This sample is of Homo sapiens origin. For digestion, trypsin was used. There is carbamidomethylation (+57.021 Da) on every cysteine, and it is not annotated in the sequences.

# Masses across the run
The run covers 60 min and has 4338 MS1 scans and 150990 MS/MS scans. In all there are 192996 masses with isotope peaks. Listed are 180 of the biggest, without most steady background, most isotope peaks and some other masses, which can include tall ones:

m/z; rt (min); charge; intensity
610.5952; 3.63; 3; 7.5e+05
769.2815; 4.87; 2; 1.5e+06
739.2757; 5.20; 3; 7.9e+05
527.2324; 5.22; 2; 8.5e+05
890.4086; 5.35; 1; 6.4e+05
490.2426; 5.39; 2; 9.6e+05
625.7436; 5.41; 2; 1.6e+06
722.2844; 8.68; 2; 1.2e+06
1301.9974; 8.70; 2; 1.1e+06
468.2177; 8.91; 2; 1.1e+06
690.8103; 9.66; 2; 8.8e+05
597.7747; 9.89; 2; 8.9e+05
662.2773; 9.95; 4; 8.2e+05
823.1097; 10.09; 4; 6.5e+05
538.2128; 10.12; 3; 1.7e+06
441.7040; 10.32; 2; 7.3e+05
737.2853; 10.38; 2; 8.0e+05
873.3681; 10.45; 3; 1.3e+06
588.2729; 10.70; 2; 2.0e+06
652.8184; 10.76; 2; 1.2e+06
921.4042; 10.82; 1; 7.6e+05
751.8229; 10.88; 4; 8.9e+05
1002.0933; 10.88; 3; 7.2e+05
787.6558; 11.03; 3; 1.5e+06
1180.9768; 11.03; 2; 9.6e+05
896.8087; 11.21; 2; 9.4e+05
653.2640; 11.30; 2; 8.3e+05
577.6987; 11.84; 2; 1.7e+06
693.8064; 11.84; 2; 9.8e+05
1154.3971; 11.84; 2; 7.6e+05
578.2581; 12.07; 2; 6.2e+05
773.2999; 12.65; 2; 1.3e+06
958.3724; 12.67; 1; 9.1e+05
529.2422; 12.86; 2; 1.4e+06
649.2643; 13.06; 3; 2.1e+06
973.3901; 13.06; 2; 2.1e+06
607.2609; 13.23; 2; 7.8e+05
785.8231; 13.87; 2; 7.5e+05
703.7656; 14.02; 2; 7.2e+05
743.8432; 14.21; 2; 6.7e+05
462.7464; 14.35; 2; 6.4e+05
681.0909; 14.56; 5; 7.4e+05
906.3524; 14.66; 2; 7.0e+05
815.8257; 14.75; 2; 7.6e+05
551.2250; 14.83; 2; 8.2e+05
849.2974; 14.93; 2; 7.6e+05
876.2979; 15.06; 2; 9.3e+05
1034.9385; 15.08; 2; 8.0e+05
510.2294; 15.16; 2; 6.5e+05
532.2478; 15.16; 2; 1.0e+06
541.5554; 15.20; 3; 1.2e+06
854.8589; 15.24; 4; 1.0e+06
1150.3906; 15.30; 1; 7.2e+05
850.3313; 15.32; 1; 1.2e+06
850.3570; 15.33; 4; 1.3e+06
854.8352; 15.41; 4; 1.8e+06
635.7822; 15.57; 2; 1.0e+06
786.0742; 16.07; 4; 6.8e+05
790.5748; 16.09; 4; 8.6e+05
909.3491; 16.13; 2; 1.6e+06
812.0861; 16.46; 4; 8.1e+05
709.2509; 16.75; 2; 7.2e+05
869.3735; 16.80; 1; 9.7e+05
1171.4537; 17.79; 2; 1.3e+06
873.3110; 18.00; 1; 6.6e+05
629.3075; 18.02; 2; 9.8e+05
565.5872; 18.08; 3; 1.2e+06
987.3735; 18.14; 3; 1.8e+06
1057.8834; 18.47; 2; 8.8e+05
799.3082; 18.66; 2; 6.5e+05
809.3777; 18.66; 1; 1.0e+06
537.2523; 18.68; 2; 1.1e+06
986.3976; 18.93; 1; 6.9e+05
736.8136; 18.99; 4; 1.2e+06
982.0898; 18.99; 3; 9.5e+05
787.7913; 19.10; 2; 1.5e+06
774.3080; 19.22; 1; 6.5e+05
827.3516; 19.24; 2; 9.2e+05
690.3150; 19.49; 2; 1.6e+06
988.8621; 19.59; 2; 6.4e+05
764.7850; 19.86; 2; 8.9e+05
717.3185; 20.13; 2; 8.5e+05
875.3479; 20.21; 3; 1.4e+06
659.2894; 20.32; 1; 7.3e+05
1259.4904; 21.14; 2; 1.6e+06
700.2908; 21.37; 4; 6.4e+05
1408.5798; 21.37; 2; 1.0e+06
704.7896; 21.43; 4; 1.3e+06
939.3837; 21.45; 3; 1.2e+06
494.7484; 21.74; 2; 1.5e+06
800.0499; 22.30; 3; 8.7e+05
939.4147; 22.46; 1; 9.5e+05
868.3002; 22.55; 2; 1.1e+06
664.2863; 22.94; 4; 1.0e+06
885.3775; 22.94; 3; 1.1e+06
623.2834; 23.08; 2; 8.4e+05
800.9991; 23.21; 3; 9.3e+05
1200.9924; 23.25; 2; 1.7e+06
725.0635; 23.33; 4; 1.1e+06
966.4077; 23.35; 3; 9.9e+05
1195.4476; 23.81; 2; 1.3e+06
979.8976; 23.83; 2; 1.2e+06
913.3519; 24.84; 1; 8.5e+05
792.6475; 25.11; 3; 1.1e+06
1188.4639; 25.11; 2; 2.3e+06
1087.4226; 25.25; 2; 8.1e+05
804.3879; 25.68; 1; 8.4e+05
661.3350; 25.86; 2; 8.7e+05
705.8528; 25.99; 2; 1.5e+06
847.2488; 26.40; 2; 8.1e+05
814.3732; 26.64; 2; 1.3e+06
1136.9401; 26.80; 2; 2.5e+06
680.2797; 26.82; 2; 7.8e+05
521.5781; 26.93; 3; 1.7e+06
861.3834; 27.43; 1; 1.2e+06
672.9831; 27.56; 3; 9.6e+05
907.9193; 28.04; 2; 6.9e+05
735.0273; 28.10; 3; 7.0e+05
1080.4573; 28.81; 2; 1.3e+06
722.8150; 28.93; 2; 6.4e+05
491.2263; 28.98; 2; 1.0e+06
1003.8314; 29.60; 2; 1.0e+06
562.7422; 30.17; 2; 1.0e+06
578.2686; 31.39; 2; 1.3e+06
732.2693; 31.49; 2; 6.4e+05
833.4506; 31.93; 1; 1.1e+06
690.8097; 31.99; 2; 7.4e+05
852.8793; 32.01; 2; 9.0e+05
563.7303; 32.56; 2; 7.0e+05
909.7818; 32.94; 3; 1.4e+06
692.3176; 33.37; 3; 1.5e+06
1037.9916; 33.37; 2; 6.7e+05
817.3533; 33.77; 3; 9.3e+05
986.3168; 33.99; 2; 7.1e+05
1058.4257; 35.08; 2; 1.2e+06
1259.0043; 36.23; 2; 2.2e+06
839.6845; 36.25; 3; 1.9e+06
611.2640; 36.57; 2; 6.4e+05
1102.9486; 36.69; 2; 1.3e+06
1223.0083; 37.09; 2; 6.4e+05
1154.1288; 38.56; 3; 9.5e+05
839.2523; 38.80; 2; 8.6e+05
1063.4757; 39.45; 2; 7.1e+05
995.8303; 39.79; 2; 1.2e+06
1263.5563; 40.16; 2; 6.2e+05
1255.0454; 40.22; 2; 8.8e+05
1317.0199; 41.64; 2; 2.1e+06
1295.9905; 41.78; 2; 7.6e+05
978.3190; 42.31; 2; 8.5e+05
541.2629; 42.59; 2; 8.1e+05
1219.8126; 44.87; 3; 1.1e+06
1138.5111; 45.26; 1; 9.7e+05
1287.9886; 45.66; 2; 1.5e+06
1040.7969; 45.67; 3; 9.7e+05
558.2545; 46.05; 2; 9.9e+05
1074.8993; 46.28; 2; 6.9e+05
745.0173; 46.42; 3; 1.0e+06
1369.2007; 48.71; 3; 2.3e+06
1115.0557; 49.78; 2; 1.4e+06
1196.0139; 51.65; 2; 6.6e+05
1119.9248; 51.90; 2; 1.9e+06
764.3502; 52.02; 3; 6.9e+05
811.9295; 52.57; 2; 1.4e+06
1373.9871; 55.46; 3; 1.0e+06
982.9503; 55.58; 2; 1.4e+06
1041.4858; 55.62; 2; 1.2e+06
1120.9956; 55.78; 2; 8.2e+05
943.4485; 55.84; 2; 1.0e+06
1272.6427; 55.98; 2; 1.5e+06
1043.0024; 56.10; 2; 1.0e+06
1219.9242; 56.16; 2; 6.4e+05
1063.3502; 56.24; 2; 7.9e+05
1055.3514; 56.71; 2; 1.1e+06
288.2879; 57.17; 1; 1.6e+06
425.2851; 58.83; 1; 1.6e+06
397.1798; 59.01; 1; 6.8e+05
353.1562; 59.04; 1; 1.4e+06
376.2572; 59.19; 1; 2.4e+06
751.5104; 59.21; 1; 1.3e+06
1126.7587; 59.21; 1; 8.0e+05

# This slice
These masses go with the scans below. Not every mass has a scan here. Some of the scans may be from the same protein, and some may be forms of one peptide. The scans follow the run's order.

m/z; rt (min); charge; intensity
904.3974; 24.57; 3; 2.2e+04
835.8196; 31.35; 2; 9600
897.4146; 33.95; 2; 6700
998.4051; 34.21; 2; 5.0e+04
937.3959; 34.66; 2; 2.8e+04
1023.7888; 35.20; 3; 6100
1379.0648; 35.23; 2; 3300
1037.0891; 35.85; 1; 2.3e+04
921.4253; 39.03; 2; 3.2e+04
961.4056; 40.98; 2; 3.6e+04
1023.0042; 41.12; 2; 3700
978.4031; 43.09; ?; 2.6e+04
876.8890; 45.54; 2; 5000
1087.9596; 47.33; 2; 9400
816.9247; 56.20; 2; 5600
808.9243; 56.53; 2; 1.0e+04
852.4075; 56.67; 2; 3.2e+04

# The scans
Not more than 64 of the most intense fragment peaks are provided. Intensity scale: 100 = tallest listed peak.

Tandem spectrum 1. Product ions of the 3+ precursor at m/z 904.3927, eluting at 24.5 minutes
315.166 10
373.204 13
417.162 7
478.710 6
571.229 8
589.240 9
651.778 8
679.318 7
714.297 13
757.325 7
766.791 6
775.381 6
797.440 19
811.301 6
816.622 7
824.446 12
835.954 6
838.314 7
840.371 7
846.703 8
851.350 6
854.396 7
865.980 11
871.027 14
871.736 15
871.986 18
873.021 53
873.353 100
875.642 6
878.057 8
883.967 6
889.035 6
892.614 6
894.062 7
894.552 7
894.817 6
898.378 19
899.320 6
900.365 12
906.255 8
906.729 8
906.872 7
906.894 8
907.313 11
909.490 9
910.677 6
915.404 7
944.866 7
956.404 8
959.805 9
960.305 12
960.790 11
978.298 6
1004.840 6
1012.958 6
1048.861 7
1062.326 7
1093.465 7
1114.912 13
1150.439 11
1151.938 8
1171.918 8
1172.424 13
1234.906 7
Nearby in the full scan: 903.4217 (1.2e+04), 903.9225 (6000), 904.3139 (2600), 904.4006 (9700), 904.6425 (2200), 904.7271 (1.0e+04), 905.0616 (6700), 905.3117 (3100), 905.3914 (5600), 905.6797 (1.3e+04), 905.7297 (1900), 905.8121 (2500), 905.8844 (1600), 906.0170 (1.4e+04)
Assigned peaks: none
Sequences that fit: no peptide assigned

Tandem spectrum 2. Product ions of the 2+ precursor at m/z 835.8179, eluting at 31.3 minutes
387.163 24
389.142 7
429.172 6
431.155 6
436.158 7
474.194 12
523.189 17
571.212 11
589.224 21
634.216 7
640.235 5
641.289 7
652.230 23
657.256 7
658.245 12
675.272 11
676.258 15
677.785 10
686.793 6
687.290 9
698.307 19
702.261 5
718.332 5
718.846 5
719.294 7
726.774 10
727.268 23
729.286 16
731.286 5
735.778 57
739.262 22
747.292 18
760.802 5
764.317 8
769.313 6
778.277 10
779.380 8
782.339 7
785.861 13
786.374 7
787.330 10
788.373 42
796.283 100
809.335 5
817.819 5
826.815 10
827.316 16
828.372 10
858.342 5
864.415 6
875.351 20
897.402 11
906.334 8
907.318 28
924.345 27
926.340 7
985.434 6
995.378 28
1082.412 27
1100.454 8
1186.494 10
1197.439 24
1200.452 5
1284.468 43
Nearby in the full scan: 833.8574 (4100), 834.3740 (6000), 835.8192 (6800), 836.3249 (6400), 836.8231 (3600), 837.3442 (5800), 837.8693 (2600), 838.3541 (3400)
Assigned peaks: 436.158 is y3, 523.189 is y4, 652.230 is y5, 739.262 is y6, 796.283 is y7, 924.345 is y8, 995.378 is y9, 1082.412 is y10, 1197.439 is y11, 1284.468 is y12, 735.778 is y13^2, 387.163 is b3, 474.194 is b4, 589.224 is b5, 676.258 is b6, 747.292 is b7, 875.351 is b8, 634.216 is y5-H2O, 641.289 is y6-H3PO4, 698.307 is y7-H3PO4, 778.277 is y7-H2O, 906.334 is y8-H2O, 907.318 is y8-NH3, 897.402 is y9-H3PO4, 1186.494 is y12-H3PO4, 686.793 is y13-H3PO4^2, 726.774 is y13-H2O^2, 727.268 is y13-NH3^2, 571.212 is b5-H2O, 658.245 is b6-H2O, 729.286 is b7-H2O, 719.294 is a7, 826.815 is parent-H2O^2, 389.142 is int WSD, 687.290 is y13-H3PO4^2 isotope, 827.316 is parent-H2O^2 isotope
Sequences that fit:
1. AEWSDSAQGSESHS(ph)L [85%]
2. AEWSDSAQGSES(ph)HSL [10%]
The doubt is over which residue is modified.

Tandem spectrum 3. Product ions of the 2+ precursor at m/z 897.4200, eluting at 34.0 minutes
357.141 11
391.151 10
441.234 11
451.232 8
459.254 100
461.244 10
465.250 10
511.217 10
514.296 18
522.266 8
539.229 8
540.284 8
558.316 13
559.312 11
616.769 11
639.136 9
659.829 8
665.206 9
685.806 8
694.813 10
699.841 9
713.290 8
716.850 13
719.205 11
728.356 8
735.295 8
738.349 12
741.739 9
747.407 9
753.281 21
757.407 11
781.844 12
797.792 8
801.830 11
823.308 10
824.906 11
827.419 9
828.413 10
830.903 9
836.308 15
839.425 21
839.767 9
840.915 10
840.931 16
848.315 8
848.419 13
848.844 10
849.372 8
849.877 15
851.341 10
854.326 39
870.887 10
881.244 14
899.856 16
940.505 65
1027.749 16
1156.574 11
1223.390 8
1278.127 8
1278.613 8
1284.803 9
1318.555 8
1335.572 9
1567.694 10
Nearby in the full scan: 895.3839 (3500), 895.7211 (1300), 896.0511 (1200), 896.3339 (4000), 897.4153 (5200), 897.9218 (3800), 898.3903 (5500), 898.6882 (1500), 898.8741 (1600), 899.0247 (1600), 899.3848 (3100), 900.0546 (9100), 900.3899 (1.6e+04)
Assigned peaks: 459.254 is y5, 558.316 is y6, 940.505 is y10, 1156.574 is y12, 753.281 is b7, 854.326 is b8, 1335.572 is b13, 540.284 is b6-H3PO4, 836.308 is b8-H2O, 1318.555 is b13-NH3, 848.419 is parent-H3PO4^2
Sequences that fit:
1. NLATS(ph)ADTPPSTVPGTGK [60%]
2. NLAT(ph)SADTPPSTVPGTGK [30%]
The doubt is over which residue is modified.

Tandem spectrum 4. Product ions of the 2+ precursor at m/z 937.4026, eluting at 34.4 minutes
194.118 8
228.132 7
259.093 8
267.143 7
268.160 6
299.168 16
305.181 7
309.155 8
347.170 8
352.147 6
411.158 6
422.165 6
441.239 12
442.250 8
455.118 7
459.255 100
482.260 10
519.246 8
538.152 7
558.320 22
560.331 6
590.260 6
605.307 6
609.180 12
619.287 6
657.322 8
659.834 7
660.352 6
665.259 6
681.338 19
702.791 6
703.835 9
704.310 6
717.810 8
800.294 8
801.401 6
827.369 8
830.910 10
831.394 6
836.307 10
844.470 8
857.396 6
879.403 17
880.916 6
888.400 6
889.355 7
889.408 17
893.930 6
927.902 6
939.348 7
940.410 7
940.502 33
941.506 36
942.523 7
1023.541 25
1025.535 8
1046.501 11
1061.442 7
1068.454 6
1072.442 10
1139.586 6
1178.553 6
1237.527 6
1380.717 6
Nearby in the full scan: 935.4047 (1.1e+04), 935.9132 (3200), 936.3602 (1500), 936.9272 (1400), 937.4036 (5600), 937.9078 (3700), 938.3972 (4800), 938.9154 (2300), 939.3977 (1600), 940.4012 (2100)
Assigned peaks: 305.181 is y3, 459.255 is y5, 558.320 is y6, 940.502 is y10, 228.132 is b2, 299.168 is b3, 441.239 is y5-H2O, 1023.541 is y11-H3PO4, 605.307 is y13-H3PO4^2, 831.394 is y17-H3PO4^2, 836.307 is b8-H3PO4, 888.400 is parent-H3PO4^2, 482.260 is int PPSTV, 941.506 is y10 isotope
Sequences that fit:
1. NLATS(ph)ADT(ph)PPSTVPGTGK [50%]
2. NLAT(ph)SADT(ph)PPSTVPGTGK [45%]
The doubt is over which residue is modified.

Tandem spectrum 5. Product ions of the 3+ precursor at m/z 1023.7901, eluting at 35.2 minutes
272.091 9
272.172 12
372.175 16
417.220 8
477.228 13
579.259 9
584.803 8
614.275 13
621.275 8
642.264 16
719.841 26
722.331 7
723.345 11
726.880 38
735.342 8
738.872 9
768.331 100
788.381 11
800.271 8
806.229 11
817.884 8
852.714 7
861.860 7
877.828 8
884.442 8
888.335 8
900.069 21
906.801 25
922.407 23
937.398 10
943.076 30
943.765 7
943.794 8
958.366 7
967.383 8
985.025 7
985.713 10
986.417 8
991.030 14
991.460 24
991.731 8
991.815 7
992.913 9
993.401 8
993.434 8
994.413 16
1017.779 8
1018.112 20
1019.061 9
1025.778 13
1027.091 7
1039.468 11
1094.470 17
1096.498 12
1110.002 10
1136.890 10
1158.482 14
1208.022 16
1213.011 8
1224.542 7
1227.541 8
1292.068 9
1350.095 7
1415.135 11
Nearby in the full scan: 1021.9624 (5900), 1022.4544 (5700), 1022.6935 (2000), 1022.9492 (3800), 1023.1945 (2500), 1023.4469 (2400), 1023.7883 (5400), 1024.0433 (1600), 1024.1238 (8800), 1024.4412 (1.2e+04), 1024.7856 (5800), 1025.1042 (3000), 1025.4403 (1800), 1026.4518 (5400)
Assigned peaks: 579.259 is y5, 993.434 is y9, 1227.541 is y11, 614.275 is y11^2, 992.913 is y17^2, 1158.482 is y20^2, 1208.022 is y21^2, 900.069 is y24^3, 943.076 is y25^3, 372.175 is b3, 1292.068 is y23-H2O^2, 1017.779 is parent-H2O^3, 1018.112 is parent-NH3^3
Sequences that fit:
1. IEEPSVVETTHQDS(ph)PLPHPESTTSDEK [85%]
2. something else [15%]

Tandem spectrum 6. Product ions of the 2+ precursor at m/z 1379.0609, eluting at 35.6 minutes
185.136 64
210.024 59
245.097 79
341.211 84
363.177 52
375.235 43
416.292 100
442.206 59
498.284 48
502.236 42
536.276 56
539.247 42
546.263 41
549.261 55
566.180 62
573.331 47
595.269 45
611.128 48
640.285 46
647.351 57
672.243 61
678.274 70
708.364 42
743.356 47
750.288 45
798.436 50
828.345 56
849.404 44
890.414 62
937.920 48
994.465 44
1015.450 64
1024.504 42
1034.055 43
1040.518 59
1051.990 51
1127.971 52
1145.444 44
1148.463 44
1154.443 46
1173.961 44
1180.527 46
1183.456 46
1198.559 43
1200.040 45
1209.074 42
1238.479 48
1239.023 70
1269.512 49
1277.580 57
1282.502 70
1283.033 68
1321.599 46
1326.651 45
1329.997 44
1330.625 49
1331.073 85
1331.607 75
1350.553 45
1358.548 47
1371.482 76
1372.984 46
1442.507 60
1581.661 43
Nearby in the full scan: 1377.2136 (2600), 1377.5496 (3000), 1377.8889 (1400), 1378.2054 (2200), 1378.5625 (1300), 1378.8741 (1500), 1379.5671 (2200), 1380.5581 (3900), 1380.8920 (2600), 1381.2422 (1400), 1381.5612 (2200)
Assigned peaks: none
Sequences that fit: unassigned

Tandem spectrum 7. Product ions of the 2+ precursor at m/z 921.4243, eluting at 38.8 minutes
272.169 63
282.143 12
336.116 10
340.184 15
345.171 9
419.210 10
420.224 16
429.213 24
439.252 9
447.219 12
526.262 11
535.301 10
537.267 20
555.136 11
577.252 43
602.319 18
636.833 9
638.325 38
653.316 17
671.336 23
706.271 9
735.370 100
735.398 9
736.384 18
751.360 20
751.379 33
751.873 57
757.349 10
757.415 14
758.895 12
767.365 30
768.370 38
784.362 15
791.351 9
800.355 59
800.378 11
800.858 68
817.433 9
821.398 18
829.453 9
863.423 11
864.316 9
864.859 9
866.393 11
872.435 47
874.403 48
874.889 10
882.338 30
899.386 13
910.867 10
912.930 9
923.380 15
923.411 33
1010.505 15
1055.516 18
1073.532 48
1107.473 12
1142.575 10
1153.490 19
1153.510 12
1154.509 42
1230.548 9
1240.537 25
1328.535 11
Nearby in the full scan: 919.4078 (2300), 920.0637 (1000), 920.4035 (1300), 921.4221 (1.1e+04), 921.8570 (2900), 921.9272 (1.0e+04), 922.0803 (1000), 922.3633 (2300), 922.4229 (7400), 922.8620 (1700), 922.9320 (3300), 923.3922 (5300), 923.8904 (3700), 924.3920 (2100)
Assigned peaks: 272.169 is y2, 638.325 is y6, 735.370 is y7, 1073.532 is y11, 537.267 is y11^2, 1240.537 is y12, 800.355 is y15^2, 340.184 is b3, 439.252 is b4, 602.319 is b5, 1107.473 is b10, 1055.516 is y11-H2O, 1142.575 is y12-H3PO4, 653.316 is y13-H3PO4^2, 751.379 is y15-H3PO4^2, 791.351 is y15-H2O^2, 671.336 is b6-H3PO4, 872.435 is parent-H3PO4^2, 912.930 is parent-NH3^2, 282.143 is int SPP, 800.858 is y15^2 isotope
Sequences that fit:
1. LEPVYS(ph)PPGSPPPGDPR [85%]
2. LEPVYSPPGS(ph)PPPGDPR [10%]
The doubt is over which residue is modified.

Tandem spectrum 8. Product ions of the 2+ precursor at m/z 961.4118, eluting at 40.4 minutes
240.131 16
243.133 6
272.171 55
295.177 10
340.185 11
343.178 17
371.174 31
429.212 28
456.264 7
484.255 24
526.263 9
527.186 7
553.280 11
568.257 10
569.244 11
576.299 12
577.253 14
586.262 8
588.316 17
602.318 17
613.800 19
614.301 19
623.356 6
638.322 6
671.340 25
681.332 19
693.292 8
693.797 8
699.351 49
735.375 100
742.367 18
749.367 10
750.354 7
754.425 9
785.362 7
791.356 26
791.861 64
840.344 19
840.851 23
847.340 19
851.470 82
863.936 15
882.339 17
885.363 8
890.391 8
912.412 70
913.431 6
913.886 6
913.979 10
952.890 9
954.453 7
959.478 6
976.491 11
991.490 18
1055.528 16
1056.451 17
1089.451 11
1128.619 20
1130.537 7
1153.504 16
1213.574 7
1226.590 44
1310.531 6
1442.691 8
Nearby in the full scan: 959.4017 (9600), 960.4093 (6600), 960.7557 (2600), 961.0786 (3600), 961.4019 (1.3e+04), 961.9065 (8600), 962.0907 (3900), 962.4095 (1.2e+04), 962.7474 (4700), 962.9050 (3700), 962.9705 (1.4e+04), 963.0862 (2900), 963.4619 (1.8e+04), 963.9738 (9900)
Compared with scan 7, the neutral mass is about 79.97 Da heavier. Shared peaks include that scan's b3, b5, y2, y6 and y7. Moved by the same mass, divided by the ion's charge: scan 7's y11 to 1153.504, y11^2 to 577.253, y15^2 to 840.344.
Assigned peaks: 272.171 is y2, 638.322 is y6, 735.375 is y7, 1056.451 is y10, 1153.504 is y11, 577.253 is y11^2, 840.344 is y15^2, 243.133 is b2, 340.185 is b3, 602.318 is b5, 1055.528 is y11-H3PO4, 693.292 is y13-H3PO4^2, 791.356 is y15-H3PO4^2, 671.340 is b6-H3PO4, 1089.451 is b10-H3PO4, 912.412 is parent-H3PO4^2, 952.890 is parent-NH3^2, 527.186 is int PVYS(ph), 693.797 is y13-H3PO4^2 isotope, 840.851 is y15^2 isotope
Sequences that fit:
1. LEPVYS(ph)PPGS(ph)PPPGDPR [99%]

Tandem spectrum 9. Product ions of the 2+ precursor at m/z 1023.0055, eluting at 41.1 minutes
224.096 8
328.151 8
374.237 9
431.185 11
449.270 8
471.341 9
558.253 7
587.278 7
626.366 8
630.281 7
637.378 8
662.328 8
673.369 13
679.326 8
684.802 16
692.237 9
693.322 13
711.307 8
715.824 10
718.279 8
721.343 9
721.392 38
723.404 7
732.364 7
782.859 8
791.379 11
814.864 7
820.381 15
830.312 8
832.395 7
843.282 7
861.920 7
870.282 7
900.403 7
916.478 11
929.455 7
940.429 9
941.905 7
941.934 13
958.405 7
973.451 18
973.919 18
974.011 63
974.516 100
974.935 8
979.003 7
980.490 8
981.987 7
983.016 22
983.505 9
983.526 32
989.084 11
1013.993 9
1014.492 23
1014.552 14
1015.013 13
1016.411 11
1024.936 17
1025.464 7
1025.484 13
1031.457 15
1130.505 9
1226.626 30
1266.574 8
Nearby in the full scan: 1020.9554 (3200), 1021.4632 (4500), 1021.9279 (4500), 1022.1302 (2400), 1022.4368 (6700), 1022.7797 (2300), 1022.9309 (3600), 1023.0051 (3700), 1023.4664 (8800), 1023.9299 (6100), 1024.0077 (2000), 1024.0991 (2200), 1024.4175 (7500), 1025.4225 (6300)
Assigned peaks: 673.369 is y7, 1014.552 is y10, 1226.626 is y12, 1031.457 is b9, 1130.505 is b10, 721.392 is b7-H3PO4, 721.343 is b13-H2O^2, 974.011 is parent-H3PO4^2, 1013.993 is parent-H2O^2, 1014.492 is parent-NH3^2, 974.516 is parent-H3PO4^2 isotope
Sequences that fit:
1. SSPPLRT(ph)PDVLESSGPAVR [40%]
2. SS(ph)PPLRTPDVLESSGPAVR [10%]
3. S(ph)SPPLRTPDVLESSGPAVR [10%]
4. something else [40%]
The doubt is over which residue is modified.

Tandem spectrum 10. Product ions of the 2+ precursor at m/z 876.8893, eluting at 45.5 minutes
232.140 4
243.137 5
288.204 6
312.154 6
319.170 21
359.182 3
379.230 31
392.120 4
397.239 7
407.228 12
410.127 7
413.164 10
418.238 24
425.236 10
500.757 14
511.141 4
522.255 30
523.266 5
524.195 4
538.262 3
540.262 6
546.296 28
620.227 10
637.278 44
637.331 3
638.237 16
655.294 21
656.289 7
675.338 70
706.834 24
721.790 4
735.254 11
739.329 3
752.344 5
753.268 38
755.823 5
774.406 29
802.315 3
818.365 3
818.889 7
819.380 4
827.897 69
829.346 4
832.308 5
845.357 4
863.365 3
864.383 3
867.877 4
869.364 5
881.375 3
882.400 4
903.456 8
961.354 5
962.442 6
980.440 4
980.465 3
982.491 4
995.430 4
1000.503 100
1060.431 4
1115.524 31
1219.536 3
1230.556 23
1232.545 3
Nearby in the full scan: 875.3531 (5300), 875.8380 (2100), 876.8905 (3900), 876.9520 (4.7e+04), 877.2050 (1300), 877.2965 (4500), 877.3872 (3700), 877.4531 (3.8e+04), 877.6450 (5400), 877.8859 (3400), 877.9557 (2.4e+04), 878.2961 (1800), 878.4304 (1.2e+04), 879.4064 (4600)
Assigned peaks: 232.140 is y2, 319.170 is y3, 418.238 is y4, 546.296 is y5, 675.338 is y6, 774.406 is y7, 903.456 is y8, 1000.503 is y9, 500.757 is y9^2, 1115.524 is y10, 1230.556 is y11, 755.823 is y13^2, 243.137 is b2, 410.127 is b3, 638.237 is b5, 753.268 is b6, 982.491 is y9-H2O, 706.834 is y13-H3PO4^2, 312.154 is b3-H3PO4, 392.120 is b3-H2O, 425.236 is b4-H3PO4, 540.262 is b5-H3PO4, 620.227 is b5-H2O, 655.294 is b6-H3PO4, 735.254 is b6-H2O, 752.344 is b7-H3PO4, 832.308 is b7-H2O, 881.375 is b8-H3PO4, 961.354 is b8-H2O, 980.465 is b9-H3PO4, 1060.431 is b9-H2O, 827.897 is parent-H3PO4^2, 867.877 is parent-H2O^2, 511.141 is int S(ph)LDD
Sequences that fit:
1. ELS(ph)LDDPEVEQVSGR [99%]

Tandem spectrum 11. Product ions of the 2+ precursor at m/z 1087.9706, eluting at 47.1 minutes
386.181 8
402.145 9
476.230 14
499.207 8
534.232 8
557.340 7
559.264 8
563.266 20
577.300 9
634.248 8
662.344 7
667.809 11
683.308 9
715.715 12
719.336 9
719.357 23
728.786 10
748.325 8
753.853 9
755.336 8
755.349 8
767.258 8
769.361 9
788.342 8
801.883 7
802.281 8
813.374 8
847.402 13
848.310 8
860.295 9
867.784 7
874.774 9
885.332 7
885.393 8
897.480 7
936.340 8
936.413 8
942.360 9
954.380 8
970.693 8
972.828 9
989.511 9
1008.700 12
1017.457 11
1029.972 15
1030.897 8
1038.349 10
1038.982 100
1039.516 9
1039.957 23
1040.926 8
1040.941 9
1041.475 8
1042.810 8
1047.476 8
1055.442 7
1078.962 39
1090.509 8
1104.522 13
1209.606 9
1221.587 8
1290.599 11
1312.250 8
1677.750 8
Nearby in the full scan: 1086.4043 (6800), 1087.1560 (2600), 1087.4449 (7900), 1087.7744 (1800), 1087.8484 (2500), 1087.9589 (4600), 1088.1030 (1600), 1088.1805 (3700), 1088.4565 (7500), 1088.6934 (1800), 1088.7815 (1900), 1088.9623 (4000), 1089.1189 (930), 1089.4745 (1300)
Assigned peaks: 476.230 is y4, 563.266 is y5, 662.344 is y6, 719.357 is y7, 847.402 is y8, 1104.522 is y10, 1290.599 is y12, 885.332 is b7, 942.360 is b8, 728.786 is b12^2, 559.264 is b5-H3PO4, 1038.982 is parent-H3PO4^2, 1078.962 is parent-H2O^2, 386.181 is int AWQ
Sequences that fit:
1. EGRFS(ph)LDGEAWQGVSEEAK [99%]

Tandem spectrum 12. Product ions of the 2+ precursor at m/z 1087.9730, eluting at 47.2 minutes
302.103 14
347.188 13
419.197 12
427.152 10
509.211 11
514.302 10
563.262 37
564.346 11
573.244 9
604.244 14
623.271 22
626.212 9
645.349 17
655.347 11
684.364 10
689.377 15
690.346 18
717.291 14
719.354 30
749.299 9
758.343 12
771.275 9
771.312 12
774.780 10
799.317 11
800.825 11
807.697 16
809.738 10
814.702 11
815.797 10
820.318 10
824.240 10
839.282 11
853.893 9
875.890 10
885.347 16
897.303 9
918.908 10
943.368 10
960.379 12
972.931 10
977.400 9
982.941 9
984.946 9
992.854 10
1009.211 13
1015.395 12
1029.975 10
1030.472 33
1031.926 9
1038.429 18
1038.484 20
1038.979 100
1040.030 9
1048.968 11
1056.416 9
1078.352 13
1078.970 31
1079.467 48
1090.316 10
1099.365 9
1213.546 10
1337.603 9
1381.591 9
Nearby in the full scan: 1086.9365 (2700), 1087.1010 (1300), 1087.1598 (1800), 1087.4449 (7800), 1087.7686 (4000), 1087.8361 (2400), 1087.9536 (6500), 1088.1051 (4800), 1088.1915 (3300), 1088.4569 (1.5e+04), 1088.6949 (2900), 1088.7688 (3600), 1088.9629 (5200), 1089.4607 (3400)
The same precursor as scan 11 and at about the same time. Shared peaks include that scan's b7, y5 and y7.
Assigned peaks: 347.188 is y3, 563.262 is y5, 719.354 is y7, 885.347 is b7, 1038.979 is parent-H3PO4^2, 1078.970 is parent-H2O^2, 1079.467 is parent-NH3^2
Sequences that fit:
1. EGRFS(ph)LDGEAWQGVSEEAK [60%]
2. something else [40%]

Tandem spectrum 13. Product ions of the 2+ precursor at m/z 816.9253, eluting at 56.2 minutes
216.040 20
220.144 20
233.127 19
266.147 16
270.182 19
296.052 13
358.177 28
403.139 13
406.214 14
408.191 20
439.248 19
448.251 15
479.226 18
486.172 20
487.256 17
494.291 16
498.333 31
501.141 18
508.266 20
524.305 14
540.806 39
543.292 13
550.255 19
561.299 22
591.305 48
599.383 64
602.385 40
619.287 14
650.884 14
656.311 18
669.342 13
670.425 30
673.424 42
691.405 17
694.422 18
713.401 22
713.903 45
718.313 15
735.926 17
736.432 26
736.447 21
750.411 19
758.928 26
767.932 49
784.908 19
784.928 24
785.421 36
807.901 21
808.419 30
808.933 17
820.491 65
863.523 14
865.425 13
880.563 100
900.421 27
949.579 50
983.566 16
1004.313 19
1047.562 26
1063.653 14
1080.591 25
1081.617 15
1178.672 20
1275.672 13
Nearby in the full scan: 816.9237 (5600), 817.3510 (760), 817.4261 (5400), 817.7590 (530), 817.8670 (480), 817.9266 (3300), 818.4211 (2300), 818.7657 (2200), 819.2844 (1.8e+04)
Assigned peaks: 599.383 is y5, 670.425 is y6, 880.563 is y8, 1047.562 is y9, 1275.672 is y11, 358.177 is b3, 949.579 is y9-H3PO4, 694.422 is y13-H3PO4^2, 767.932 is parent-H3PO4^2, 784.928 is parent-CH4SO^2, 808.419 is parent-NH3^2
Sequences that fit:
1. M(ox)PLDLS(ph)PLATPIIR [99%]

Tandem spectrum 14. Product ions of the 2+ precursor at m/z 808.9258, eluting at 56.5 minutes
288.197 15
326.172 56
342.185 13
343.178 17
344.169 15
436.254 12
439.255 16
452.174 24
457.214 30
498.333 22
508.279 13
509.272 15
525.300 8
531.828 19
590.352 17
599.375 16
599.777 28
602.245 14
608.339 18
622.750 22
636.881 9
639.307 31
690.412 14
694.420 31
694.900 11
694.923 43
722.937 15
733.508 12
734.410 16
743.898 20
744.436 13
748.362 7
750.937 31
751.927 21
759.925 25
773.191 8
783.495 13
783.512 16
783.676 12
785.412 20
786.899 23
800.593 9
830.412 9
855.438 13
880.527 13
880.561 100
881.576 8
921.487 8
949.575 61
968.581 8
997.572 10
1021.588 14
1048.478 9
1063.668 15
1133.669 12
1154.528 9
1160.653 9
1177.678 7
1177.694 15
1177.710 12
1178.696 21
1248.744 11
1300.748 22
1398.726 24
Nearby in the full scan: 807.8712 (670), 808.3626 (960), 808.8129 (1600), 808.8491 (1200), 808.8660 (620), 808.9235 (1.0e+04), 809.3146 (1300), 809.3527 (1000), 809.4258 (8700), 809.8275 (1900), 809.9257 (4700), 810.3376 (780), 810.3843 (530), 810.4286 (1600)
Assigned peaks: 498.333 is y4, 783.512 is y7, 880.561 is y8, 1160.653 is y10, 342.185 is b3, 457.214 is b4, 949.575 is y9-H3PO4, 1177.694 is y11-H3PO4, 694.420 is y13-H3PO4^2, 734.410 is y13-H2O^2, 326.172 is int PLD, 439.255 is int PLDL, 694.923 is y13-H3PO4^2 isotope
Sequences that fit:
1. MPLDLS(ph)PLATPIIR [99%]

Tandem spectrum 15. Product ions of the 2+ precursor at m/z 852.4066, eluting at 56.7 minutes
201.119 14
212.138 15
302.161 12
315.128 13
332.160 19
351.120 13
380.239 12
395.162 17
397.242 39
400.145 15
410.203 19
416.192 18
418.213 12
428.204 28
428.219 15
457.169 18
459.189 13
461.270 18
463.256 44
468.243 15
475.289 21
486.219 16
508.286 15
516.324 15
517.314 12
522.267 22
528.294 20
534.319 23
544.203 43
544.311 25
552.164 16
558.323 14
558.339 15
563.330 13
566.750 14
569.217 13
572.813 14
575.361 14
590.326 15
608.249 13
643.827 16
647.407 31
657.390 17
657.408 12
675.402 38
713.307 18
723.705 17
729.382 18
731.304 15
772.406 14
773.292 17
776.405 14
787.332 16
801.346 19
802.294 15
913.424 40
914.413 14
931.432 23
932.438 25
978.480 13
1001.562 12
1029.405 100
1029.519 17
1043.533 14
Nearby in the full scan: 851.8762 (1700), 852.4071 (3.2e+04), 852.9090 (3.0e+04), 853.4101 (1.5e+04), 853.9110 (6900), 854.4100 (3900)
Assigned peaks: 400.145 is y3, 457.169 is y4, 544.203 is y5, 1029.405 is y10, 675.402 is b6, 201.119 is y2-H3PO4, 931.432 is y10-H3PO4, 397.242 is b4-H2O, 544.311 is b5-H2O, 657.390 is b6-H2O, 1043.533 is b10-H2O, 647.407 is a6, 486.219 is int PDSSV, 932.438 is y10-H3PO4 isotope
Sequences that fit:
1. VLTTFLPDSSVSGTS(ph)L [65%]
2. VLTTFLPDSSVSGT(ph)SL [20%]
3. something else [15%]
The doubt is over which residue is modified.

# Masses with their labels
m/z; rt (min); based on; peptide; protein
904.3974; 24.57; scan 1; not assigned; -
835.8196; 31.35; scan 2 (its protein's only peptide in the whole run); AEWSDSAQGSESHS(ph)L (site uncertain); HLA-E (rests on one peptide)
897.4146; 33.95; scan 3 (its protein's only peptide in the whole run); NLATS(ph)ADTPPSTVPGTGK (site uncertain); SMG1 (rests on one peptide)
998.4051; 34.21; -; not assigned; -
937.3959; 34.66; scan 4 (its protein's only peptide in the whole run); NLATS(ph)ADT(ph)PPSTVPGTGK (site uncertain); SMG1 (rests on one peptide)
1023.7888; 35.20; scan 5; IEEPSVVETTHQDS(ph)PLPHPESTTSDEK; ATF2
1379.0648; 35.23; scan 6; not assigned; -
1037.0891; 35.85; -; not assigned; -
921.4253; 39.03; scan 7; LEPVYS(ph)PPGSPPPGDPR (site uncertain); RPS6KA4
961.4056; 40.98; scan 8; LEPVYS(ph)PPGS(ph)PPPGDPR; RPS6KA4
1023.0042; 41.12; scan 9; SSPPLRT(ph)PDVLESSGPAVR (only a guess); RPS6KA4, if the peptide is right
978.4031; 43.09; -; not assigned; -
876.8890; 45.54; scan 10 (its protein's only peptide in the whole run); ELS(ph)LDDPEVEQVSGR; AARSD1 (rests on one peptide)
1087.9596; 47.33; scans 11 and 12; EGRFS(ph)LDGEAWQGVSEEAK; RPS6KA4
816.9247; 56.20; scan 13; M(ox)PLDLS(ph)PLATPIIR; ATF2
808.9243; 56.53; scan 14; MPLDLS(ph)PLATPIIR; ATF2
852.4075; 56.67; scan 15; VLTTFLPDSSVSGTS(ph)L (uncertain); FRY, if the peptide is right

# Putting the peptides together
- Scans 5, 13 and 14: 2 peptides of Cyclic AMP-dependent transcription factor ATF-2 (ATF2, P15336). These scans cover residues 107-120 and 123-149 of its 505 residues.
- Scans 7, 8 and 11: 2 peptides of Ribosomal protein S6 kinase alpha-4 (RPS6KA4, O75676). These scans cover residues 338-354 and 630-648 of its 772 residues. Scans 9 and 12 may belong here too.